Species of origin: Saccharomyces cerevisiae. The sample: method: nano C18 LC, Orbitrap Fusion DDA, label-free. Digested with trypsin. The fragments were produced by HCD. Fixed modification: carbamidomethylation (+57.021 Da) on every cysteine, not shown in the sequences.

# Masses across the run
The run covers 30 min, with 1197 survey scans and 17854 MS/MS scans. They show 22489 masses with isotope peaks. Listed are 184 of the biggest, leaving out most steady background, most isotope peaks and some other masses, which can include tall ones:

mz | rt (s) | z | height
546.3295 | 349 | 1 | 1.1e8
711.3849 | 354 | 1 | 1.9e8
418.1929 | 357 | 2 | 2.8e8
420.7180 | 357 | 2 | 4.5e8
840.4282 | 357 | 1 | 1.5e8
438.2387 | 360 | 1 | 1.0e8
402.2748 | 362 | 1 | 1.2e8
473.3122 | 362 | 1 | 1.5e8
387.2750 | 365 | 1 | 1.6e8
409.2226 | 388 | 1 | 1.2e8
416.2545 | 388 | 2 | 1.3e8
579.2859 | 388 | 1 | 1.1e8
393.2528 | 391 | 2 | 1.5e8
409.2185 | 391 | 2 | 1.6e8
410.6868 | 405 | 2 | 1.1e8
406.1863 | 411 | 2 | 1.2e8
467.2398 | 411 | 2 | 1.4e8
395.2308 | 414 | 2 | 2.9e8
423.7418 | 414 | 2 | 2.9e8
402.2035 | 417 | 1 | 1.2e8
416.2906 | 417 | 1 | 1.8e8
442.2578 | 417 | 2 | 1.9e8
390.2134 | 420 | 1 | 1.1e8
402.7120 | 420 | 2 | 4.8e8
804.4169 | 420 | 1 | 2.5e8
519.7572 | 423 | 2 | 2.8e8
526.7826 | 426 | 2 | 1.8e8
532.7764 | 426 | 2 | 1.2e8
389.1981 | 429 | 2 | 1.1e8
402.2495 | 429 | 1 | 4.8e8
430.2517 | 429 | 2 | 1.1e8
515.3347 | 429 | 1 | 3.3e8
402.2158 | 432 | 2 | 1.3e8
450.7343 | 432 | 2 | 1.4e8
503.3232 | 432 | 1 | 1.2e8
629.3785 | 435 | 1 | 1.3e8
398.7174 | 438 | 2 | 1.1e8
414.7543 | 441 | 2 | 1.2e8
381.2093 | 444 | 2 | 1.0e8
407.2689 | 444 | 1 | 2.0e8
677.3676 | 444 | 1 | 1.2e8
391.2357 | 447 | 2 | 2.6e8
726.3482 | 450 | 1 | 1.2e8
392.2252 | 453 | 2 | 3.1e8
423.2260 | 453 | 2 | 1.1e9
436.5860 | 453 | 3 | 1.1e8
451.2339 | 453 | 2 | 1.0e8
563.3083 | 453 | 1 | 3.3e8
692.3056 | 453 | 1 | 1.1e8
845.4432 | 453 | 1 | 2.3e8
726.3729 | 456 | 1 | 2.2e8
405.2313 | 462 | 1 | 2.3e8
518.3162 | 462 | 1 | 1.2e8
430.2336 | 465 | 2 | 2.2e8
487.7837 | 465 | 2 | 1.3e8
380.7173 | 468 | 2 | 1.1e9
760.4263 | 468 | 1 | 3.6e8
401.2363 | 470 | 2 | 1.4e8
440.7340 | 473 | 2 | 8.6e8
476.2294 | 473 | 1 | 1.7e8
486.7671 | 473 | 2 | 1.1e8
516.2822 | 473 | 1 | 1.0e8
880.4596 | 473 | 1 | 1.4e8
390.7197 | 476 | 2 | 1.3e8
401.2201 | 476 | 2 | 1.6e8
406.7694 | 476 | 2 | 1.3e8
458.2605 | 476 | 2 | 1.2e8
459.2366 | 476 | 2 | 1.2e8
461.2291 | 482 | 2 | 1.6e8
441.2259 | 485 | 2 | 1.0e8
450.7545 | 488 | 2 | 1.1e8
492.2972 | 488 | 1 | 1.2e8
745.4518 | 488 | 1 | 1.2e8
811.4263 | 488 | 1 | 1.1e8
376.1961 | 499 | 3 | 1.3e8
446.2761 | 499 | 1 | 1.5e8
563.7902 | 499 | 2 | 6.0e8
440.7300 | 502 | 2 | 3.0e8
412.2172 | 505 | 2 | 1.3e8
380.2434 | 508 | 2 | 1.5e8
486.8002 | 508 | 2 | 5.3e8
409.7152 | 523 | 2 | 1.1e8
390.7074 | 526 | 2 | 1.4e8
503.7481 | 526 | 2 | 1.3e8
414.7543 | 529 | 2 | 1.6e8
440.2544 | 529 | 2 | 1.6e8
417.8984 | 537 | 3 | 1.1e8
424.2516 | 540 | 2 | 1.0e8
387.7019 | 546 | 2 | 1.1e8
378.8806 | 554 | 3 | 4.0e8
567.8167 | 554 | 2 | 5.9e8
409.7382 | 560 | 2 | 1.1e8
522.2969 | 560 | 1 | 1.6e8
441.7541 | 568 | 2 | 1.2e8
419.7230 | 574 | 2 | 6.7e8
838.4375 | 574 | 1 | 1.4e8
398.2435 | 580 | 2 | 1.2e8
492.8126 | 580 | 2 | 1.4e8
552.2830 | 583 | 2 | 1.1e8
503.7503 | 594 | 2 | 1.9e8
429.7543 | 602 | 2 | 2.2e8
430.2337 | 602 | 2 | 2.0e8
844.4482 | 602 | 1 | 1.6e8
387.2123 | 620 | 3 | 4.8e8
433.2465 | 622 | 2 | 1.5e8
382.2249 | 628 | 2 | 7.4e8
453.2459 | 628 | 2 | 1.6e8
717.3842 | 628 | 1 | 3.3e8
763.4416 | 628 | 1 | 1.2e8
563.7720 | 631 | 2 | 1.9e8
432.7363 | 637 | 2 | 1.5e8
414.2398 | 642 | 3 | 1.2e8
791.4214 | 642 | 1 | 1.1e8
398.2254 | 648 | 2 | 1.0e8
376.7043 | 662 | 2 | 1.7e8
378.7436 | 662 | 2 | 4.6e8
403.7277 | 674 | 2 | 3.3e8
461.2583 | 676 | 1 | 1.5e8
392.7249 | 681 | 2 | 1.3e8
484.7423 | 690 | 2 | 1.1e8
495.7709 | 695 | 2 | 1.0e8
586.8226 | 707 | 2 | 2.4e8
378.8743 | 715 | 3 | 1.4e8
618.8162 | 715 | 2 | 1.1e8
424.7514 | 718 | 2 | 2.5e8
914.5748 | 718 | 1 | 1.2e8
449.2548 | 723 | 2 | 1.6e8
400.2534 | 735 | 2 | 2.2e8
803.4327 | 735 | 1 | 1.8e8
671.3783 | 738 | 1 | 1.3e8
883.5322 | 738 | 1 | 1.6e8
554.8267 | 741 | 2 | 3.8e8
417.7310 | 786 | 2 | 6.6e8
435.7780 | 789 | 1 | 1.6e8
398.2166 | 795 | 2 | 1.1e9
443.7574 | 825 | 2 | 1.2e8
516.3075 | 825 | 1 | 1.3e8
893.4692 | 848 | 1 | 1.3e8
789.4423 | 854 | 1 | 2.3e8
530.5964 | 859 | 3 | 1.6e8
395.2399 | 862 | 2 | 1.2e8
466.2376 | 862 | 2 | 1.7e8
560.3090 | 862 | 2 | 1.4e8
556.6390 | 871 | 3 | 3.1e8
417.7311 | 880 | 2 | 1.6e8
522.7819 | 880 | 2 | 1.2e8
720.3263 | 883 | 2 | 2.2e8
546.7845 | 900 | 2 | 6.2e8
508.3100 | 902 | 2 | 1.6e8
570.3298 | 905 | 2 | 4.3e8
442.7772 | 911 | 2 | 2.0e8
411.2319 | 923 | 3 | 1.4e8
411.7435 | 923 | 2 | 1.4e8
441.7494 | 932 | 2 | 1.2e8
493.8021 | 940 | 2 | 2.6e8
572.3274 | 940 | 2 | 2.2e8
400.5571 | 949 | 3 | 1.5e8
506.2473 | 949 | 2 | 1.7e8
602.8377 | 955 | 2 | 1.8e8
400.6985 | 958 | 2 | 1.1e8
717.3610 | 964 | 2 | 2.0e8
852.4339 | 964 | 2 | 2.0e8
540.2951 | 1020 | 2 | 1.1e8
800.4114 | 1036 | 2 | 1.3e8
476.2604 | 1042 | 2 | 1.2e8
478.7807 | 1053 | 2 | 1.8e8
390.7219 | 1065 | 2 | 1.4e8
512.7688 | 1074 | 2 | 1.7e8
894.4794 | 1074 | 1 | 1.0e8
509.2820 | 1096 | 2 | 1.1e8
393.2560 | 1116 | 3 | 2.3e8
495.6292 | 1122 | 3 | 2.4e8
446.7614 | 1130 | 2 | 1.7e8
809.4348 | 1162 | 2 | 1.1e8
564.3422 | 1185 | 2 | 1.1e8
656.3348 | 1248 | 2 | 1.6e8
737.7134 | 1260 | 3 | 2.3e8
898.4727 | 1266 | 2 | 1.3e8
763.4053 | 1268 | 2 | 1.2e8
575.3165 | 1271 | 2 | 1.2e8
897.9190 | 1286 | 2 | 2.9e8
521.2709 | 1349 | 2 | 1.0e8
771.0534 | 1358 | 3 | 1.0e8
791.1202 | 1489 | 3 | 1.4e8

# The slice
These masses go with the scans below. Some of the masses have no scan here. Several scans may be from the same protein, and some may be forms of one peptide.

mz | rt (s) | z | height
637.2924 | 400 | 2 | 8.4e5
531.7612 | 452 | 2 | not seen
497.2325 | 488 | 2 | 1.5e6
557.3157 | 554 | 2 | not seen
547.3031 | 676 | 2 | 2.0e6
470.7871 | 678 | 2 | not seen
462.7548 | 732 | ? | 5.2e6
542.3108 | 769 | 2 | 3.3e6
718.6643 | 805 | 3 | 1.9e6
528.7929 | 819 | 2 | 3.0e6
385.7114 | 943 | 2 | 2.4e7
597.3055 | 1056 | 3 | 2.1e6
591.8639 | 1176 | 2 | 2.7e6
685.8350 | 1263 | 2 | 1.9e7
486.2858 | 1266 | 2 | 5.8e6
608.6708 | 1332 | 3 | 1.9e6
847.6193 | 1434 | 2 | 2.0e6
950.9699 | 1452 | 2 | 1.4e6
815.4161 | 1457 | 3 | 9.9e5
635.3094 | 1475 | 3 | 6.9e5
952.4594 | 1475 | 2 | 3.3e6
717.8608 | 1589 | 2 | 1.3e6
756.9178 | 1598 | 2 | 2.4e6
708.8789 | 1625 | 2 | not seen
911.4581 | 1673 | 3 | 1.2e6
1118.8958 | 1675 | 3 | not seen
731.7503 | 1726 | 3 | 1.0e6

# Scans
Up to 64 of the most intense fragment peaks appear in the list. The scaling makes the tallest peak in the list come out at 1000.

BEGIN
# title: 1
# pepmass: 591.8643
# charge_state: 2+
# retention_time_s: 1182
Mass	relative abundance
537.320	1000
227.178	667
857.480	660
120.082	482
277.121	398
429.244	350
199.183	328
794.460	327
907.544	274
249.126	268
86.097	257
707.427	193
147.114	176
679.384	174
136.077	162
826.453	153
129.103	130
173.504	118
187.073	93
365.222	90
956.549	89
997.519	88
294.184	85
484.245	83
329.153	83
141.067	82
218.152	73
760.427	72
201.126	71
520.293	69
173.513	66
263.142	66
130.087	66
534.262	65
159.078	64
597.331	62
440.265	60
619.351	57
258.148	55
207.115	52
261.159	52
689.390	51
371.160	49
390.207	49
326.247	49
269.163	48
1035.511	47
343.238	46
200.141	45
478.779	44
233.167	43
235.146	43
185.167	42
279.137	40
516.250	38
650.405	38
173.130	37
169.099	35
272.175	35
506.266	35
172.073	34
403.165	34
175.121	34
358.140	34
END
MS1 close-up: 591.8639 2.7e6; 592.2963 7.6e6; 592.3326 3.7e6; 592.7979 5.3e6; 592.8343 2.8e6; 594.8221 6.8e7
What each peak is:
  147.114 y1
  261.159 y2
  689.390 y6
  760.427 y7
  857.480 y8
  429.244 y8++
  956.549 y9
  478.779 y9++
  227.178 b2
  326.247 b3
  129.103 y1-H2O
  130.087 y1-NH3
  199.183 a2
  371.160 PASD internal
  484.245 PASDL internal
  597.331 PASDLI internal
  86.097 immonium L/I
Call: LLVPASDLINK, probability 0.99
From: Fatty acid synthase subunit beta (FAS1, P07149)

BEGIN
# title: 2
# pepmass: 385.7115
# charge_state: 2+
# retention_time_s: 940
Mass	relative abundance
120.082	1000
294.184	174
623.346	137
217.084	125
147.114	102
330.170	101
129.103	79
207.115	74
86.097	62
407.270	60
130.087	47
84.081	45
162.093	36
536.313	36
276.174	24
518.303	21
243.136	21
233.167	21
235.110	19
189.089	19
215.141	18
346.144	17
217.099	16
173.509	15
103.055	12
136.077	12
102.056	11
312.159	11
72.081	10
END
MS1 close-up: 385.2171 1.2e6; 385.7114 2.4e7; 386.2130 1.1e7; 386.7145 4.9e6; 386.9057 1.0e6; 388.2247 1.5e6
What each peak is: no assignments
Call: unassigned

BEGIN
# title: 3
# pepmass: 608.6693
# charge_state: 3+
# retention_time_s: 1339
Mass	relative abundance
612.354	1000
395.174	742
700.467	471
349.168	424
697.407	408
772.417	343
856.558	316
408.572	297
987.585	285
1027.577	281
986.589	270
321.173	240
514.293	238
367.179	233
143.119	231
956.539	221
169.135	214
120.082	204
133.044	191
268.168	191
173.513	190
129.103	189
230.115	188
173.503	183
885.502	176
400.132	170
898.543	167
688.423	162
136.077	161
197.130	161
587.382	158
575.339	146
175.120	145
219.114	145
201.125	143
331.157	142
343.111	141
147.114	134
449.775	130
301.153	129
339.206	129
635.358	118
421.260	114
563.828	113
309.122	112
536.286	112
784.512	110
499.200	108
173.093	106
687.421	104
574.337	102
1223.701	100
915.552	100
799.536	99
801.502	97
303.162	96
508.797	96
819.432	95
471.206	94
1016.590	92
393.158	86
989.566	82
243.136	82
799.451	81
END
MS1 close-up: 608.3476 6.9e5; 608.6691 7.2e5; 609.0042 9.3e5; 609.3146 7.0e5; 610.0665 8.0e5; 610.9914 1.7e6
What each peak is: no assignments
Call: not identified

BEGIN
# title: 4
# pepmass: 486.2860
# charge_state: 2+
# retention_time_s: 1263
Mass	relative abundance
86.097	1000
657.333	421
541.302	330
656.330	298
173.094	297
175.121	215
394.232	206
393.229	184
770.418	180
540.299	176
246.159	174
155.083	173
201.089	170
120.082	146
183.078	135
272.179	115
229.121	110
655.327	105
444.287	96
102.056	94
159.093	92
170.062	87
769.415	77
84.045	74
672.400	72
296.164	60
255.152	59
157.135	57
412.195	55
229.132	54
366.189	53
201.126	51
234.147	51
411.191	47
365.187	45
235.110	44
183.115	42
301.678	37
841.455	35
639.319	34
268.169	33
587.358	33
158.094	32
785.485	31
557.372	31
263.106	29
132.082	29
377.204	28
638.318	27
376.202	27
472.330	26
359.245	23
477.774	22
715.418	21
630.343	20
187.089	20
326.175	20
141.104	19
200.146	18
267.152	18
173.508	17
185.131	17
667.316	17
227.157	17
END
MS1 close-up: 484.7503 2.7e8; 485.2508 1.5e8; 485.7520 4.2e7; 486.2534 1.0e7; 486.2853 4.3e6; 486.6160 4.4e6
What each peak is:
  234.147 y2
  444.287 y4
  557.372 y5
  672.400 y6
  785.485 y7
  272.179 a2
  477.774 prec-NH3++
  326.175 DLP internal
  86.097 immonium L/I
  159.093 immonium W
Call: WIDLPISK, probability 0.99
From: NADH-cytochrome b5 reductase 2 (MCR1, P36060)
Another precursor seems to contribute: PAPHGGILQDLIAR, 3+, precursor 486.62. Ions: y1 175.121, y2 246.159, y3 359.245, y4 472.330, y5 587.358, b7 630.343, y6 715.418

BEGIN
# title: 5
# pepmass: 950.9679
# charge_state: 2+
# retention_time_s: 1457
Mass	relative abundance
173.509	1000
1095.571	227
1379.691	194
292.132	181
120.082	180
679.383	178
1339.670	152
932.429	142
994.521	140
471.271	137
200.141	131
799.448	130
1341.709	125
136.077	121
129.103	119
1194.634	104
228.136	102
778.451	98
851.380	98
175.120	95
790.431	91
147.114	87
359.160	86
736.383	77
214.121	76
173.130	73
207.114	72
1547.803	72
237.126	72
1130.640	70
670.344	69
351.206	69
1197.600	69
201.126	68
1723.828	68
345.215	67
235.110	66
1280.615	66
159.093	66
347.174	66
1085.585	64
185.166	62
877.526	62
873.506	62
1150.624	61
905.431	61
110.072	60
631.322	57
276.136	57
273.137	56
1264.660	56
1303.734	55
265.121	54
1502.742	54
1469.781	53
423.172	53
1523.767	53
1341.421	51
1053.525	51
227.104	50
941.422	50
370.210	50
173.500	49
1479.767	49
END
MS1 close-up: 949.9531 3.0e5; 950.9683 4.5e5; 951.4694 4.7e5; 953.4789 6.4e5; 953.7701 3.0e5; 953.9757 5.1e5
What each peak is:
  147.114 y1
  351.206 y3
  679.383 y6
  778.451 y7
  877.526 y8
  1150.624 y11
  1264.660 y12
  1379.691 y13
  235.110 b2
  292.132 b3
  423.172 b4
  129.103 y1-H2O
  207.114 a2
  120.082 immonium F
Call: SFGMVDNGDTVVSIQGFK, probability 0.99
From: Pyruvate kinase 2 (PYK2, P52489)

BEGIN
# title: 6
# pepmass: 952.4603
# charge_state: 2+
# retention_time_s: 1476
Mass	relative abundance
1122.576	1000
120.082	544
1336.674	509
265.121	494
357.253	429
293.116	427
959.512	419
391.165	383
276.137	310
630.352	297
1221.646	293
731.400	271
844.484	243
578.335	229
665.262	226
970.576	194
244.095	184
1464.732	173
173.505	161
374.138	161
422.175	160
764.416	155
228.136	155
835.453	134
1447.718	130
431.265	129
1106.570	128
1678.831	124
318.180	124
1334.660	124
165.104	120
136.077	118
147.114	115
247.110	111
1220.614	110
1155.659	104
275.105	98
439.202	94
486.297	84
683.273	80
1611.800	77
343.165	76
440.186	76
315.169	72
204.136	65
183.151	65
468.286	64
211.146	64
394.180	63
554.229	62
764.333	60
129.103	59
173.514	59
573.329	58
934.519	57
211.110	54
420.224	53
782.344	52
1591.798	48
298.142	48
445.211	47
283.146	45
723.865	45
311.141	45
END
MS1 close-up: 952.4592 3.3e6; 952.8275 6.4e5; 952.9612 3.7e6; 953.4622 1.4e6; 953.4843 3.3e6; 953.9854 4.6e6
What each peak is:
  147.114 y1
  357.253 y3
  486.297 y4
  573.329 y5
  630.352 y6
  731.400 y7
  844.484 y8
  959.512 y9
  1122.576 y10
  1221.646 y11
  1336.674 y12
  1464.732 y13
  1611.800 y14
  293.116 b2
  440.186 b3
  683.273 b5
  782.344 b6
  129.103 y1-H2O
  468.286 y4-H2O
  1447.718 y13-NH3
  723.865 y13-H2O++
  275.105 b2-H2O
  422.175 b3-H2O
  665.262 b5-H2O
  764.333 b6-H2O
  265.121 a2
  183.151 PI-CO internal
  211.146 PI internal
  244.095 QD internal
  276.137 FQ internal
  283.146 YF-CO internal
  311.141 YF internal
  343.165 QDV internal
  391.165 FQD internal
  439.202 YFQ internal
  554.229 YFQD internal
  120.082 immonium F
  136.077 immonium Y
Call: EYFQDVYDLTGSEPIK, probability 0.99
From: Fatty acid synthase subunit beta (FAS1, P07149)

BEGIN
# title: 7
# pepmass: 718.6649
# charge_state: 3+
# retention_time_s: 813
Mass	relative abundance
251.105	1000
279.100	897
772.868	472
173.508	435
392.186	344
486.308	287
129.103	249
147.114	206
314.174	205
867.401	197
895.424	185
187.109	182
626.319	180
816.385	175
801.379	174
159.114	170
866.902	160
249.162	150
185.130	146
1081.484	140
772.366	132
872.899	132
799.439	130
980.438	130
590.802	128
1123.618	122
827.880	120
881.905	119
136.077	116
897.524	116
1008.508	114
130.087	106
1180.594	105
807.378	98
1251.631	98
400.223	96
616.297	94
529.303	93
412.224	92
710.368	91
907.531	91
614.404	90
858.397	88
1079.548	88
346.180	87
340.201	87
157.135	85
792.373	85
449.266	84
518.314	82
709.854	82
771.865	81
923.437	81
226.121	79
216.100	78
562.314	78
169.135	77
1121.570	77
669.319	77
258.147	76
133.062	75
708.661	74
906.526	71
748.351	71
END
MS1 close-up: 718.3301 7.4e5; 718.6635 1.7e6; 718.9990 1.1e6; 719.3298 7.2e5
What each peak is: no assignments
Call: unknown

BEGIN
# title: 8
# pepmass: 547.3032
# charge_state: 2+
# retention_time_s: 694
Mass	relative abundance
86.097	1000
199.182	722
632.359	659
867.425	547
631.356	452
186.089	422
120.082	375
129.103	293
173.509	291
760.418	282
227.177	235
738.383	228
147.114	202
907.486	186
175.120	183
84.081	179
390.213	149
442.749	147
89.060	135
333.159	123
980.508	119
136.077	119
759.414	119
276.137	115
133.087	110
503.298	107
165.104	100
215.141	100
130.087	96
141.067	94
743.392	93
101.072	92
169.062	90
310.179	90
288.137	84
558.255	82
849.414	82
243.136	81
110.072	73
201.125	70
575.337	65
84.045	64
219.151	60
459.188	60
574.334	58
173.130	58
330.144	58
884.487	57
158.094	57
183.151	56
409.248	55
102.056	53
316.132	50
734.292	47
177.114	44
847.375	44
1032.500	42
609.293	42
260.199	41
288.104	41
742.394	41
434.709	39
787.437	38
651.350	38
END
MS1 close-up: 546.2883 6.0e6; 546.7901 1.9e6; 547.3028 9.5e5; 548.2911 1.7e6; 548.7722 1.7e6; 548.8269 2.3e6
What each peak is:
  147.114 y1
  310.179 y2
  409.248 y3
  651.350 y5
  738.383 y6
  867.425 y7
  980.508 y8
  227.177 b2
  129.103 y1-H2O
  130.087 y1-NH3
  849.414 y7-H2O
  199.182 a2
  330.144 SNQ internal
  459.188 ESNQ internal
  84.045 immonium E-H2O
  84.081 immonium K-NH3
  86.097 immonium L/I
  101.072 immonium Q
  102.056 immonium E
  136.077 immonium Y
Call: LLESNQVYK, probability 0.99
From: Protein DOA1 (DOA1, P36037)

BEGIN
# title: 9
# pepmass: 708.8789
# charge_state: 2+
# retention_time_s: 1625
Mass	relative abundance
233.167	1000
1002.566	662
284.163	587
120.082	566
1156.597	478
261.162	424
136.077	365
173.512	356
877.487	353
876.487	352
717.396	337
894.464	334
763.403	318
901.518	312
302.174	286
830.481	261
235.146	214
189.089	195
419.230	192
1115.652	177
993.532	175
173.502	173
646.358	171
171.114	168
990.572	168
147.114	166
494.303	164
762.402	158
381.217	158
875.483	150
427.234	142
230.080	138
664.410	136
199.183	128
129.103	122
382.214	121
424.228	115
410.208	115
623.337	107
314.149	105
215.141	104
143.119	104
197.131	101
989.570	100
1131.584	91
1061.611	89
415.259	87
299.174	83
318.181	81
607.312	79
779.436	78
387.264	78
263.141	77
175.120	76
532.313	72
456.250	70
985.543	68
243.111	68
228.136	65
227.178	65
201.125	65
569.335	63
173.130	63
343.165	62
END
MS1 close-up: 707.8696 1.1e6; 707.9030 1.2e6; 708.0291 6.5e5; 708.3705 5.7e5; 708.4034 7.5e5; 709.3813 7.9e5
What each peak is:
  147.114 y1
  381.217 y3
  494.303 y4
  664.410 y6
  779.436 y7
  894.464 y8
  993.532 y9
  1156.597 y10
  261.162 b2
  424.228 b3
  129.103 y1-H2O
  233.167 a2
  120.082 immonium F
  136.077 immonium Y
Call: FIYVDDGILSFK, probability 0.99
From: Pyruvate kinase 2 (PYK2, P52489)

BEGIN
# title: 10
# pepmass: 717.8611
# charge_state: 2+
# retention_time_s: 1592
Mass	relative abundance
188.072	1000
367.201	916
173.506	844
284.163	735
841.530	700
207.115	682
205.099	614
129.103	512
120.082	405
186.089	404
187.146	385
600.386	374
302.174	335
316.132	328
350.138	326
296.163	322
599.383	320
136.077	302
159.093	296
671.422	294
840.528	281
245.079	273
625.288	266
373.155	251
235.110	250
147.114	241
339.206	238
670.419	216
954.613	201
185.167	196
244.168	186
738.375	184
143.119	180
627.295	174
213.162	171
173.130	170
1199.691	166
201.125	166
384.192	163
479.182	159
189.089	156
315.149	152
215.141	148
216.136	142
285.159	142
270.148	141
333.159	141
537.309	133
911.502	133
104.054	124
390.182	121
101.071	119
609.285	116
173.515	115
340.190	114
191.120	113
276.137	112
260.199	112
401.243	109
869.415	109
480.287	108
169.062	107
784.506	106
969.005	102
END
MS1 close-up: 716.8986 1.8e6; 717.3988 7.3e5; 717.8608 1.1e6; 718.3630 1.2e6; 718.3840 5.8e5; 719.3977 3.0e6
What each peak is:
  205.099 y1
  333.159 y2
  390.182 y3
  189.089 b2
  302.174 b3
  401.243 b4
  315.149 y2-H2O
  316.132 y2-NH3
  373.155 y3-NH3
  284.163 b3-H2O
  101.071 immonium Q
  159.093 immonium W
Call: STIVGWNSTVGQW, probability 0.99
From: Mannose-1-phosphate guanyltransferase (PSA1, P41940)

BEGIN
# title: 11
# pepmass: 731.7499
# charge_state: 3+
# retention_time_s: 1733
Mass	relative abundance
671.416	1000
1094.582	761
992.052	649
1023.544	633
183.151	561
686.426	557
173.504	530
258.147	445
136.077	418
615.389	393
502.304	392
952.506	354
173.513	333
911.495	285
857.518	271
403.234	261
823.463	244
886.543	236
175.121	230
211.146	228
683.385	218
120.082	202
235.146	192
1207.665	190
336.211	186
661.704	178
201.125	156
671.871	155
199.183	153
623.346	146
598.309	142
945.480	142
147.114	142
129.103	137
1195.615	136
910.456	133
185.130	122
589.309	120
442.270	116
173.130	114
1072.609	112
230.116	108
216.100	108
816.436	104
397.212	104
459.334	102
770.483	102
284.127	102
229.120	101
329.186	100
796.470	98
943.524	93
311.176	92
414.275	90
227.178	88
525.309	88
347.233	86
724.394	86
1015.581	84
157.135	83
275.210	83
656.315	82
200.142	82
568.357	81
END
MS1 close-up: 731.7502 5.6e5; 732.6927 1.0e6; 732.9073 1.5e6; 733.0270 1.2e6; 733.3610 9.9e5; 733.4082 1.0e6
What each peak is:
  147.114 y1
  275.210 y2
  459.334 y4
  671.416 y6
  336.211 y6++
  770.483 y7
  857.518 y8
  1072.609 y10
  943.524 y17++
  992.052 y18++
  661.704 y18+++
  211.146 b2
  129.103 y1-H2O
  183.151 a2
  284.127 PDA internal
  397.212 PDAL internal
  525.309 PDALK internal
  568.357 PPFLL internal
  683.385 PPFLLD internal
  120.082 immonium F
Call: PIPPFLLDLDSQSVPDALKK, probability 0.90
From: General transcriptional corepressor TUP1 (TUP1, P16649)

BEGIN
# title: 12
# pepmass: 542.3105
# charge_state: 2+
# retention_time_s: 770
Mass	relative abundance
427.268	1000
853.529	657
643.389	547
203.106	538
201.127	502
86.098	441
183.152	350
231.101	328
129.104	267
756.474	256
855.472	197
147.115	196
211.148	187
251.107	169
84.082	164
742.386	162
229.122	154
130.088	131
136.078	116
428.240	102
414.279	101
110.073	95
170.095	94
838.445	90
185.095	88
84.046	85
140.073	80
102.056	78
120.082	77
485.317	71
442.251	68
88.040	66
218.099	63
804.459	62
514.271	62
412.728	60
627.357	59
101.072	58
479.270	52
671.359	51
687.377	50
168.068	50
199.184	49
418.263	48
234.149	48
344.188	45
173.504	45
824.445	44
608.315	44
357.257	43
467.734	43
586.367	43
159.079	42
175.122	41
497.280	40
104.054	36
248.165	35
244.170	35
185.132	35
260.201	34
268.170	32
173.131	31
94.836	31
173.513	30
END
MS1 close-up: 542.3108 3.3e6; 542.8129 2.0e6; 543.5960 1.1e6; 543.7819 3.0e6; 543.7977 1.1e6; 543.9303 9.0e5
What each peak is:
  147.115 y1
  260.201 y2
  357.257 y3
  414.279 y4
  485.317 y5
  586.367 y6
  643.389 y7
  756.474 y8
  853.529 y9
  427.268 y9++
  231.101 b2
  129.104 y1-H2O
  130.088 y1-NH3
  418.263 y9-H2O++
  203.106 a2
  159.079 GT internal
  183.152 PL-CO internal
  211.148 PL internal
  268.170 PLG internal
  497.280 PLGTAG internal
  84.046 immonium E-H2O
  84.082 immonium K-NH3
  86.098 immonium L/I
  102.056 immonium E
Call: TEPLGTAGPLK, probability 0.99
From: Mannose-1-phosphate guanyltransferase (PSA1, P41940)

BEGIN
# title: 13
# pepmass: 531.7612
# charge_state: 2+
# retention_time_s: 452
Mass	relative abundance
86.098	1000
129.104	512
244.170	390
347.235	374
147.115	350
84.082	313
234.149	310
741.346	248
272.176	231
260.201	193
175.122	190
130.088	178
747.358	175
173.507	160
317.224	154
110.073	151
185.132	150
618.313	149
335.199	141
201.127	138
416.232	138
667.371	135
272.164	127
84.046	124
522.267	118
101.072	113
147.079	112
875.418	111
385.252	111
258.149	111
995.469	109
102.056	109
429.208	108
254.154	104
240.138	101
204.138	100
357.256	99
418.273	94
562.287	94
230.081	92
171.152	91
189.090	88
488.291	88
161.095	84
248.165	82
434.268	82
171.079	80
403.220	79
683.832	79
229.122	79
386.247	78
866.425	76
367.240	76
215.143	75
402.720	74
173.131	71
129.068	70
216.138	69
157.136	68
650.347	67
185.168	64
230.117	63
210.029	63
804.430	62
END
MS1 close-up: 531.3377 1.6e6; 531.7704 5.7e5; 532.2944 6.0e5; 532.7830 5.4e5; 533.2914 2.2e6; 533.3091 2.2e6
What each peak is:
  147.115 y1
  234.149 y2
  347.235 y3
  434.268 y4
  130.088 y1-NH3
  216.138 y2-H2O
  84.046 immonium Q-NH3
  84.082 immonium K-NH3
  86.098 immonium L/I
  101.072 immonium Q
Call: SNDPQSSLSK, probability 0.65 / LSDEDAEKR, probability 0.05
The fragments do not clearly separate these candidates.
From: Mediator of RNA polymerase II transcription subunit 10 (NUT2, Q06213), if the peptide is right

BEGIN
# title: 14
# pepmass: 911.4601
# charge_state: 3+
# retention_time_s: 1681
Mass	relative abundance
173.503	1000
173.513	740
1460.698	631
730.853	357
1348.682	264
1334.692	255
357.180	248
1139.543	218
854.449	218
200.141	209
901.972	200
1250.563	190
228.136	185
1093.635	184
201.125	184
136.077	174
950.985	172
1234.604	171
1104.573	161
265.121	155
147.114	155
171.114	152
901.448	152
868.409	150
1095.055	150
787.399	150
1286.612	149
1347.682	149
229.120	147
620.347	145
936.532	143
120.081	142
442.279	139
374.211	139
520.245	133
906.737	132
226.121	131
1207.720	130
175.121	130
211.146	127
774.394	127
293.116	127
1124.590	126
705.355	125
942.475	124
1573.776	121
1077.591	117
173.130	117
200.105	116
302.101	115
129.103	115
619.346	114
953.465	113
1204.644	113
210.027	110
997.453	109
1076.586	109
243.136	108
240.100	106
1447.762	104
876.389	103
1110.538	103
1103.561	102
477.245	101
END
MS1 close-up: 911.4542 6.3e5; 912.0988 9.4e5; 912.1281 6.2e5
What each peak is: no assignments
Call: no reliable match

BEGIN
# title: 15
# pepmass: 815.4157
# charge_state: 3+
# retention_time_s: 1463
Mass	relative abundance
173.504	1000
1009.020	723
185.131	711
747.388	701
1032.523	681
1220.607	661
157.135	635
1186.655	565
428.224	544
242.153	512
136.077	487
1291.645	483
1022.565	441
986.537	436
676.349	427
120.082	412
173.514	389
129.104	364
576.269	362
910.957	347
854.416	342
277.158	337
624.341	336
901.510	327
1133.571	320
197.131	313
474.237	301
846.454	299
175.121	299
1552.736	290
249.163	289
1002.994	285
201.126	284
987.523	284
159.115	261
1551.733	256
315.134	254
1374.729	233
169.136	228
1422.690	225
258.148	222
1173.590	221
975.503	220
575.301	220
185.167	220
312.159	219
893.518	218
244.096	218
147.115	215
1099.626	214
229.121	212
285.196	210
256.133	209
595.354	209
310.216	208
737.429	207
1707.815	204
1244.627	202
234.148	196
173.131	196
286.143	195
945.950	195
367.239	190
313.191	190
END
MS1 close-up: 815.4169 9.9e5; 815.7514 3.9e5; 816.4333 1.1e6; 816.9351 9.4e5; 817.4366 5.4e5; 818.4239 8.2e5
What each peak is:
  147.115 y1
  234.148 y2
  575.301 y5
  676.349 y6
  747.388 y7
  846.454 y8
  975.503 y9
  1032.523 y10
  1133.571 y11
  1220.607 y12
  1291.645 y13
  1422.690 y14
  1551.733 y15
  1707.815 y17
  854.416 y17++
  910.957 y18++
  1009.020 y20++
  185.131 b2
  242.153 b3
  313.191 b4
  428.224 b5
  624.341 b7
  737.429 b8
  893.518 b10
  1022.565 b11
  129.104 y1-H2O
  157.135 a2
  285.196 a4
  169.136 PV-CO internal
  197.131 PV internal
  201.126 VE-CO internal
  229.121 VE internal
  244.096 GAD internal
  286.143 GVE internal
  310.216 PVL internal
  312.159 DPV internal
  315.134 AGAD internal
  367.239 PVLG internal
  595.354 PVLGVE internal
  120.082 immonium F
  1552.736 y15 M+1
Call: LAGADPVLGVEMASTGEVATFGHSK, probability 0.99
From: Multifunctional protein URA2 (URA2, P07259)

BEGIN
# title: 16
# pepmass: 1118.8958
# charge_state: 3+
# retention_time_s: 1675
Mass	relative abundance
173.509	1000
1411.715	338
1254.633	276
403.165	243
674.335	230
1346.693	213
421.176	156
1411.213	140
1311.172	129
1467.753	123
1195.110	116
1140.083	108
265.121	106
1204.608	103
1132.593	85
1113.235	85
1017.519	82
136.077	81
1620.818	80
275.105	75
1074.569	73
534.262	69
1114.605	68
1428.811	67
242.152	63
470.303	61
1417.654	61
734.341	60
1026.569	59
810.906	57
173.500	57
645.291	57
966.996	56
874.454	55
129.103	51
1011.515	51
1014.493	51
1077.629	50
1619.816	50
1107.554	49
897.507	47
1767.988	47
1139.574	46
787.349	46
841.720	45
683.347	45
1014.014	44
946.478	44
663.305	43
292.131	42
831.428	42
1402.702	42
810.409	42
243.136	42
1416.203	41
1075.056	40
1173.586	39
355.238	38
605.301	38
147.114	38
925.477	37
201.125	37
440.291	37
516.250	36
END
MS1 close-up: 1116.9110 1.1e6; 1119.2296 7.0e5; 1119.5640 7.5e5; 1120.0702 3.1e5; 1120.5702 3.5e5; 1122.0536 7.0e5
What each peak is:
  147.114 y1
  674.335 y6
  1011.515 y9
  1619.816 y17
  810.409 y17++
  874.454 y18++
  966.996 y20++
  1017.519 y21++
  1139.574 y23++
  1254.633 y25++
  1311.172 y26++
  1346.693 y27++
  1411.213 y28++
  1467.753 y29++
  421.176 b3
  534.262 b4
  663.305 b5
  734.341 b6
  129.103 y1-H2O
  1195.110 y24-H2O++
  1402.702 y28-NH3++
  275.105 b2-H2O
  403.165 b3-H2O
  516.250 b4-H2O
  645.291 b5-H2O
  265.121 a2
  242.152 QL internal
  243.136 LE internal
  292.131 YQ internal
  136.077 immonium Y
  810.906 y17++ M+1
  1140.083 y23++ M+1
  1411.715 y28++ M+1
  1620.818 y17 M+1
Call: EYQLEALTEMLTGQKPTGPGGAASHLPNAMNK, probability 0.90
From: Protein transport protein SEC23 (SEC23, P15303)

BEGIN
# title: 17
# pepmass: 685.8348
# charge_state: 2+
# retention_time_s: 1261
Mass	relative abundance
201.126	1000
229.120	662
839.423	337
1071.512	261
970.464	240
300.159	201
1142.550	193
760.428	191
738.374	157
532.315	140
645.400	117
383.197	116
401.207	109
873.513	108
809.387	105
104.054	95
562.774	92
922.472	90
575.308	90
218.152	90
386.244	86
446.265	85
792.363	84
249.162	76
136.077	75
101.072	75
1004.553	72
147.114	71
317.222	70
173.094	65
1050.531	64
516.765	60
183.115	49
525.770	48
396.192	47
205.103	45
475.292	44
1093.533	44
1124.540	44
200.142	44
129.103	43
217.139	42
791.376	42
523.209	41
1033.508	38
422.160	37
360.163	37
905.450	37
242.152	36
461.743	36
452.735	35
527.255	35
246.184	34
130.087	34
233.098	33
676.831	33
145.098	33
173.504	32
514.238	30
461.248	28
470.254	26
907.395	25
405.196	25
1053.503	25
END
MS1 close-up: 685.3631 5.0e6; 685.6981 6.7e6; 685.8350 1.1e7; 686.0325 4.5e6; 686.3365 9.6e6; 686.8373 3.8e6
What each peak is:
  147.114 y1
  218.152 y2
  317.222 y3
  446.265 y4
  575.308 y5
  738.374 y6
  839.423 y7
  970.464 y8
  1071.512 y9
  1142.550 y10
  229.120 b2
  300.159 b3
  401.207 b4
  129.103 y1-H2O
  130.087 y1-NH3
  200.142 y2-H2O
  1053.503 y9-H2O
  527.255 y9-H2O++
  1124.540 y10-H2O
  562.774 y10-H2O++
  383.197 b4-H2O
  514.238 b5-H2O
  907.395 b8-H2O
  201.126 a2
  676.831 prec-H2O++
  145.098 AT-CO internal
  173.094 AT internal
  205.103 TM-CO internal
  233.098 TM internal
  422.160 YEE internal
  523.209 TYEE internal
  104.054 immonium M
  136.077 immonium Y
Call: DLATMTYEEVAK, probability 0.99
From: Fatty acid synthase subunit beta (FAS1, P07149)

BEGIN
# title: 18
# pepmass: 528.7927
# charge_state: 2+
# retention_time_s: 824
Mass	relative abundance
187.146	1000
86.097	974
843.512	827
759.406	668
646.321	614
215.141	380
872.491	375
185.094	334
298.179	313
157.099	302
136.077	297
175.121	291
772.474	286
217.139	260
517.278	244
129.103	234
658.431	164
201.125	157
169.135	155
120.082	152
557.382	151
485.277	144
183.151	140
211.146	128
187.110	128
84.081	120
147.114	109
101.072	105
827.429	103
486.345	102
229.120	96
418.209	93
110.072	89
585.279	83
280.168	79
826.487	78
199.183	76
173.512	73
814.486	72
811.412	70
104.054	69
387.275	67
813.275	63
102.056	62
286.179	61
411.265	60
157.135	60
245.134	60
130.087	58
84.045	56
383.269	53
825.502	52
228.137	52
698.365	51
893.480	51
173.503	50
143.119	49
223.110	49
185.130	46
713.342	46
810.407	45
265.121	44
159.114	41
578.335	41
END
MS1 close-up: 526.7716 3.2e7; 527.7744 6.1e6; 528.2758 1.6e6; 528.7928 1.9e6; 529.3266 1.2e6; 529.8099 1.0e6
What each peak is:
  175.121 y1
  418.209 y3
  517.278 y4
  646.321 y5
  759.406 y6
  872.491 y7
  485.277 y8++
  185.094 b2
  298.179 b3
  411.265 b4
  280.168 b3-H2O
  157.099 a2
  383.269 a4
  84.045 immonium E-H2O
  86.097 immonium L/I
  101.072 immonium Q
  102.056 immonium E
Call: SPLLEVQDR, probability 0.99
From: Glutathione S-transferase 1 (GTT1, P40582)

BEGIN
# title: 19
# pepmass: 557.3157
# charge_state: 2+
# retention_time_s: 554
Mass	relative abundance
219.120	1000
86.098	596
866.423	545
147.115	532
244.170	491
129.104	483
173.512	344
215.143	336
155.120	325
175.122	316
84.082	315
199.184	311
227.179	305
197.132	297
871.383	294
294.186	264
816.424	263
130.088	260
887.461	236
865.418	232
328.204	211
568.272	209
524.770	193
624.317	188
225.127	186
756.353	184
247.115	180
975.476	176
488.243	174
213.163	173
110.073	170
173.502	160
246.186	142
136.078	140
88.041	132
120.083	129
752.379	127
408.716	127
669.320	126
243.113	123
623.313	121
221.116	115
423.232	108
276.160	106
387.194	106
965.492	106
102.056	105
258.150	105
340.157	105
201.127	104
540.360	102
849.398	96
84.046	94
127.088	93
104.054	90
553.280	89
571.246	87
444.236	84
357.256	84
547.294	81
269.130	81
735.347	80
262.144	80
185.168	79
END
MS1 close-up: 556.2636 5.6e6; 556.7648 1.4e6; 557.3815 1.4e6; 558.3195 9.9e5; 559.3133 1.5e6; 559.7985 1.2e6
What each peak is:
  147.115 y1
  246.186 y2
  816.424 y7
  408.716 y7++
  887.461 y8
  444.236 y8++
  227.179 b2
  129.104 y1-H2O
  130.088 y1-NH3
  199.184 a2
  571.246 PDDKD internal
  84.082 immonium K-NH3
  86.098 immonium L/I
  88.041 immonium D
Call: LLAPDDKDVK, probability 0.90
From: Siroheme biosynthesis protein MET8 (MET8, P15807)

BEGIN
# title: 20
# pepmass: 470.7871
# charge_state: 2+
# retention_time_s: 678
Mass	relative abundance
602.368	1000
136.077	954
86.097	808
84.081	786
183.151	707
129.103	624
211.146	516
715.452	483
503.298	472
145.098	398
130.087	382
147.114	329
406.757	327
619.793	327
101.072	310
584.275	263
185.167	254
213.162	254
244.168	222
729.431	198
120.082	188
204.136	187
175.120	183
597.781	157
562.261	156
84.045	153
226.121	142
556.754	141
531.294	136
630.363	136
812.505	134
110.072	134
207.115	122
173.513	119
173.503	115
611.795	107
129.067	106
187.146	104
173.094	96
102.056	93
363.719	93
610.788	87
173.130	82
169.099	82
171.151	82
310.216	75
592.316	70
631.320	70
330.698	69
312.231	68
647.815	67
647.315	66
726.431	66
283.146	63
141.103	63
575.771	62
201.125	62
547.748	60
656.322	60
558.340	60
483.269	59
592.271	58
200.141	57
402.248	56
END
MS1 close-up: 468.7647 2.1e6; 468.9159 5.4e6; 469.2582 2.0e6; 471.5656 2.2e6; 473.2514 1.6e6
What each peak is:
  175.120 y1
  402.248 y3
  503.298 y4
  602.368 y5
  715.452 y6
  812.505 y7
  406.757 y7++
  129.067 b2
  226.121 b3
  101.072 a2
  310.216 PLV internal
  84.045 immonium Q-NH3
  86.097 immonium L/I
Call: GAPLVTQVR, probability 0.99
From: Large ribosomal subunit protein bL33m (MRPL39, P36533)

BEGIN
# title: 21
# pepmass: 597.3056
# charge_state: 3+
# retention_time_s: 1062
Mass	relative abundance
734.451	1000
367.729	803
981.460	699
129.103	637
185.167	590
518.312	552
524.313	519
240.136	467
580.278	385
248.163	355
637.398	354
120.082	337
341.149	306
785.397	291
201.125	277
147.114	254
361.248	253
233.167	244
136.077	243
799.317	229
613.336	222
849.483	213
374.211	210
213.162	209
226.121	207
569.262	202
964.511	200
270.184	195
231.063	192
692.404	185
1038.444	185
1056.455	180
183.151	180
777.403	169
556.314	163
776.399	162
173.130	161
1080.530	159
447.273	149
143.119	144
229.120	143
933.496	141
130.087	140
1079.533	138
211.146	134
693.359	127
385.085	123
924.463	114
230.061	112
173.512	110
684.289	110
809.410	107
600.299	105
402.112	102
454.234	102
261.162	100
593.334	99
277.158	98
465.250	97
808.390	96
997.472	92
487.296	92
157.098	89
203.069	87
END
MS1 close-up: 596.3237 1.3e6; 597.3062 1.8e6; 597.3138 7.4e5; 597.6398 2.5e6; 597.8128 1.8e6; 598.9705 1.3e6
What each peak is:
  147.114 y1
  248.163 y2
  361.248 y3
  524.313 y4
  637.398 y5
  734.451 y6
  367.729 y6++
  849.483 y7
  964.511 y8
  1079.533 y9
  1056.455 b9
  129.103 y1-H2O
  130.087 y1-NH3
  240.136 b2-H2O
  465.250 b4-H2O
  580.278 b5-H2O
  693.359 b6-H2O
  808.390 b7-H2O
  1038.444 b9-H2O
  341.149 PQD internal
  374.211 PLY internal
  454.234 PQDL internal
  487.296 PLYL internal
  569.262 PQDLD internal
  684.289 PQDLDD internal
  136.077 immonium Y
  1080.530 y9 M+1
Call: EKPQDLDDDPLYLTK, probability 0.99
From: Trehalose-phosphatase (TPS2, P31688)

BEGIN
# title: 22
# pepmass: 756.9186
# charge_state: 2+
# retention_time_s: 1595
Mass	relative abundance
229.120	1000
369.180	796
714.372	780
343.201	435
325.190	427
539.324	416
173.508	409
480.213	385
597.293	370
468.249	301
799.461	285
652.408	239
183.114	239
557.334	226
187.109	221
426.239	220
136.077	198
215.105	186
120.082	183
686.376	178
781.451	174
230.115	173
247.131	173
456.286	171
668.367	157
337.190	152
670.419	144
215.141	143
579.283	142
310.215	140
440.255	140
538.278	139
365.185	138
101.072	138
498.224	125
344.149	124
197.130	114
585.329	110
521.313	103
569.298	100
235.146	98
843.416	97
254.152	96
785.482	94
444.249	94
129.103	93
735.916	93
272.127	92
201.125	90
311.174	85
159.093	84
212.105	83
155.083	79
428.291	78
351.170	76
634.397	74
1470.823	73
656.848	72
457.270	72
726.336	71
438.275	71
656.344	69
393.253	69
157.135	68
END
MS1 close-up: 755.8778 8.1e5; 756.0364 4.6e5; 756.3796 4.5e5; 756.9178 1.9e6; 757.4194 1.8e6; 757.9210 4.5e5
What each peak is:
  247.131 y2
  714.372 y7
  843.416 y8
  215.141 b2
  343.201 b3
  456.286 b4
  557.334 b5
  670.419 b6
  799.461 b7
  229.120 y2-H2O
  197.130 b2-H2O
  325.190 b3-H2O
  438.275 b4-H2O
  539.324 b5-H2O
  652.408 b6-H2O
  781.451 b7-H2O
  428.291 a4
  254.152 PGV internal
  272.127 GVD internal
  344.149 DVE internal
  369.180 PGVD internal
  444.249 TQIT internal
  457.270 ITIE internal
  468.249 PGVDV internal
  597.293 PGVDVE internal
  101.072 immonium Q
Call: ITQITIEPGVDVEV, probability 0.99
From: Small ribosomal subunit protein uS10 (RPS20, P38701)

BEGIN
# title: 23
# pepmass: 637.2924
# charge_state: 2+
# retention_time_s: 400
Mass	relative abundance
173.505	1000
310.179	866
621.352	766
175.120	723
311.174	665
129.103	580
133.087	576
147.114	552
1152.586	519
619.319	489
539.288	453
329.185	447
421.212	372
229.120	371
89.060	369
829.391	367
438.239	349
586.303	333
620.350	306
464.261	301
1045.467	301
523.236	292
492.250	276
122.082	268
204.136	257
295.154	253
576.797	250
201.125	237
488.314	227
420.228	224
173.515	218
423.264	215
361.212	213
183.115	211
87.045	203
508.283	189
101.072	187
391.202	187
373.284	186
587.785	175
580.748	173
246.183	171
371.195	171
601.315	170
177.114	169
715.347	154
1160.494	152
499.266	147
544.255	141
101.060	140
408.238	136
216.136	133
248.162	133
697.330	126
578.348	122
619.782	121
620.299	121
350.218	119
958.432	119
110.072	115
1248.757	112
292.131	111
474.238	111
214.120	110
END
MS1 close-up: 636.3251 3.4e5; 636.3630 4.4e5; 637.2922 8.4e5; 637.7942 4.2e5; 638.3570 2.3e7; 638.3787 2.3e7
What each peak is:
  147.114 y1
  499.266 y5
  586.303 y6
  715.347 y7
  829.391 y8
  958.432 y9
  1045.467 y10
  523.236 y10++
  1160.494 y11
  580.748 y11++
  229.120 b2
  129.103 y1-H2O
  697.330 y7-H2O
  201.125 a2
  110.072 immonium H
Call: LDSENESGTGHK, probability 0.99
From: General transcriptional corepressor TUP1 (TUP1, P16649)

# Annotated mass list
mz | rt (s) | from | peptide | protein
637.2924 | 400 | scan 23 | LDSENESGTGHK | TUP1
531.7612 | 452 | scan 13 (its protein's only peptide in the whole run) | SNDPQSSLSK (uncertain) | NUT2, if the peptide is right (rests on one peptide)
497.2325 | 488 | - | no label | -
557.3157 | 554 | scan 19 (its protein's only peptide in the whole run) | LLAPDDKDVK | MET8 (rests on one peptide)
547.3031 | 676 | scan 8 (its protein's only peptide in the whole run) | LLESNQVYK | DOA1 (rests on one peptide)
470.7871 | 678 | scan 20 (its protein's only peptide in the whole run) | GAPLVTQVR | MRPL39 (rests on one peptide)
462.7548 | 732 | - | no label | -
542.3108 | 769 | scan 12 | TEPLGTAGPLK | PSA1
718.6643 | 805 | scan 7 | no label | -
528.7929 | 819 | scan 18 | SPLLEVQDR | GTT1
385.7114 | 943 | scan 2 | no label | -
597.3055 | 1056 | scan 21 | EKPQDLDDDPLYLTK | TPS2
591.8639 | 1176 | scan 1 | LLVPASDLINK | FAS1
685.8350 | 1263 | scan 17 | DLATMTYEEVAK | FAS1
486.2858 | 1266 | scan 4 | WIDLPISK | MCR1
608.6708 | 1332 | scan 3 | no label | -
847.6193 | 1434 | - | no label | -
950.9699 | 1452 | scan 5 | SFGMVDNGDTVVSIQGFK | PYK2
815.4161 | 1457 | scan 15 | LAGADPVLGVEMASTGEVATFGHSK | URA2
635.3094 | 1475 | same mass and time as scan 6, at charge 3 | EYFQDVYDLTGSEPIK | FAS1
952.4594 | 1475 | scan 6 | EYFQDVYDLTGSEPIK | FAS1
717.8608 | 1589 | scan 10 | STIVGWNSTVGQW | PSA1
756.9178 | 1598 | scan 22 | ITQITIEPGVDVEV | RPS20
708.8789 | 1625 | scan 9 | FIYVDDGILSFK | PYK2
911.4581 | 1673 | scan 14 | no label | -
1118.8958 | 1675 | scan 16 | EYQLEALTEMLTGQKPTGPGGAASHLPNAMNK | SEC23
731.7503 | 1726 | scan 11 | PIPPFLLDLDSQSVPDALKK | TUP1

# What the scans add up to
- Scans 1, 6 and 17: 3 peptides of Fatty acid synthase subunit beta (FAS1, P07149). These scans cover residues 431-441, 913-924 and 2024-2039 of its 2051 residues.
- Scans 5 and 9: 2 peptides of Pyruvate kinase 2 (PYK2, P52489). These scans cover residues 144-155 and 471-488 of its 506 residues.
- Scans 10 and 12: 2 peptides of Mannose-1-phosphate guanyltransferase (PSA1, P41940). These scans cover residues 81-91 and 306-318 of its 361 residues.
- Scans 11 and 23: 2 peptides of General transcriptional corepressor TUP1 (TUP1, P16649). These scans cover residues 297-316 and 565-576 of its 713 residues.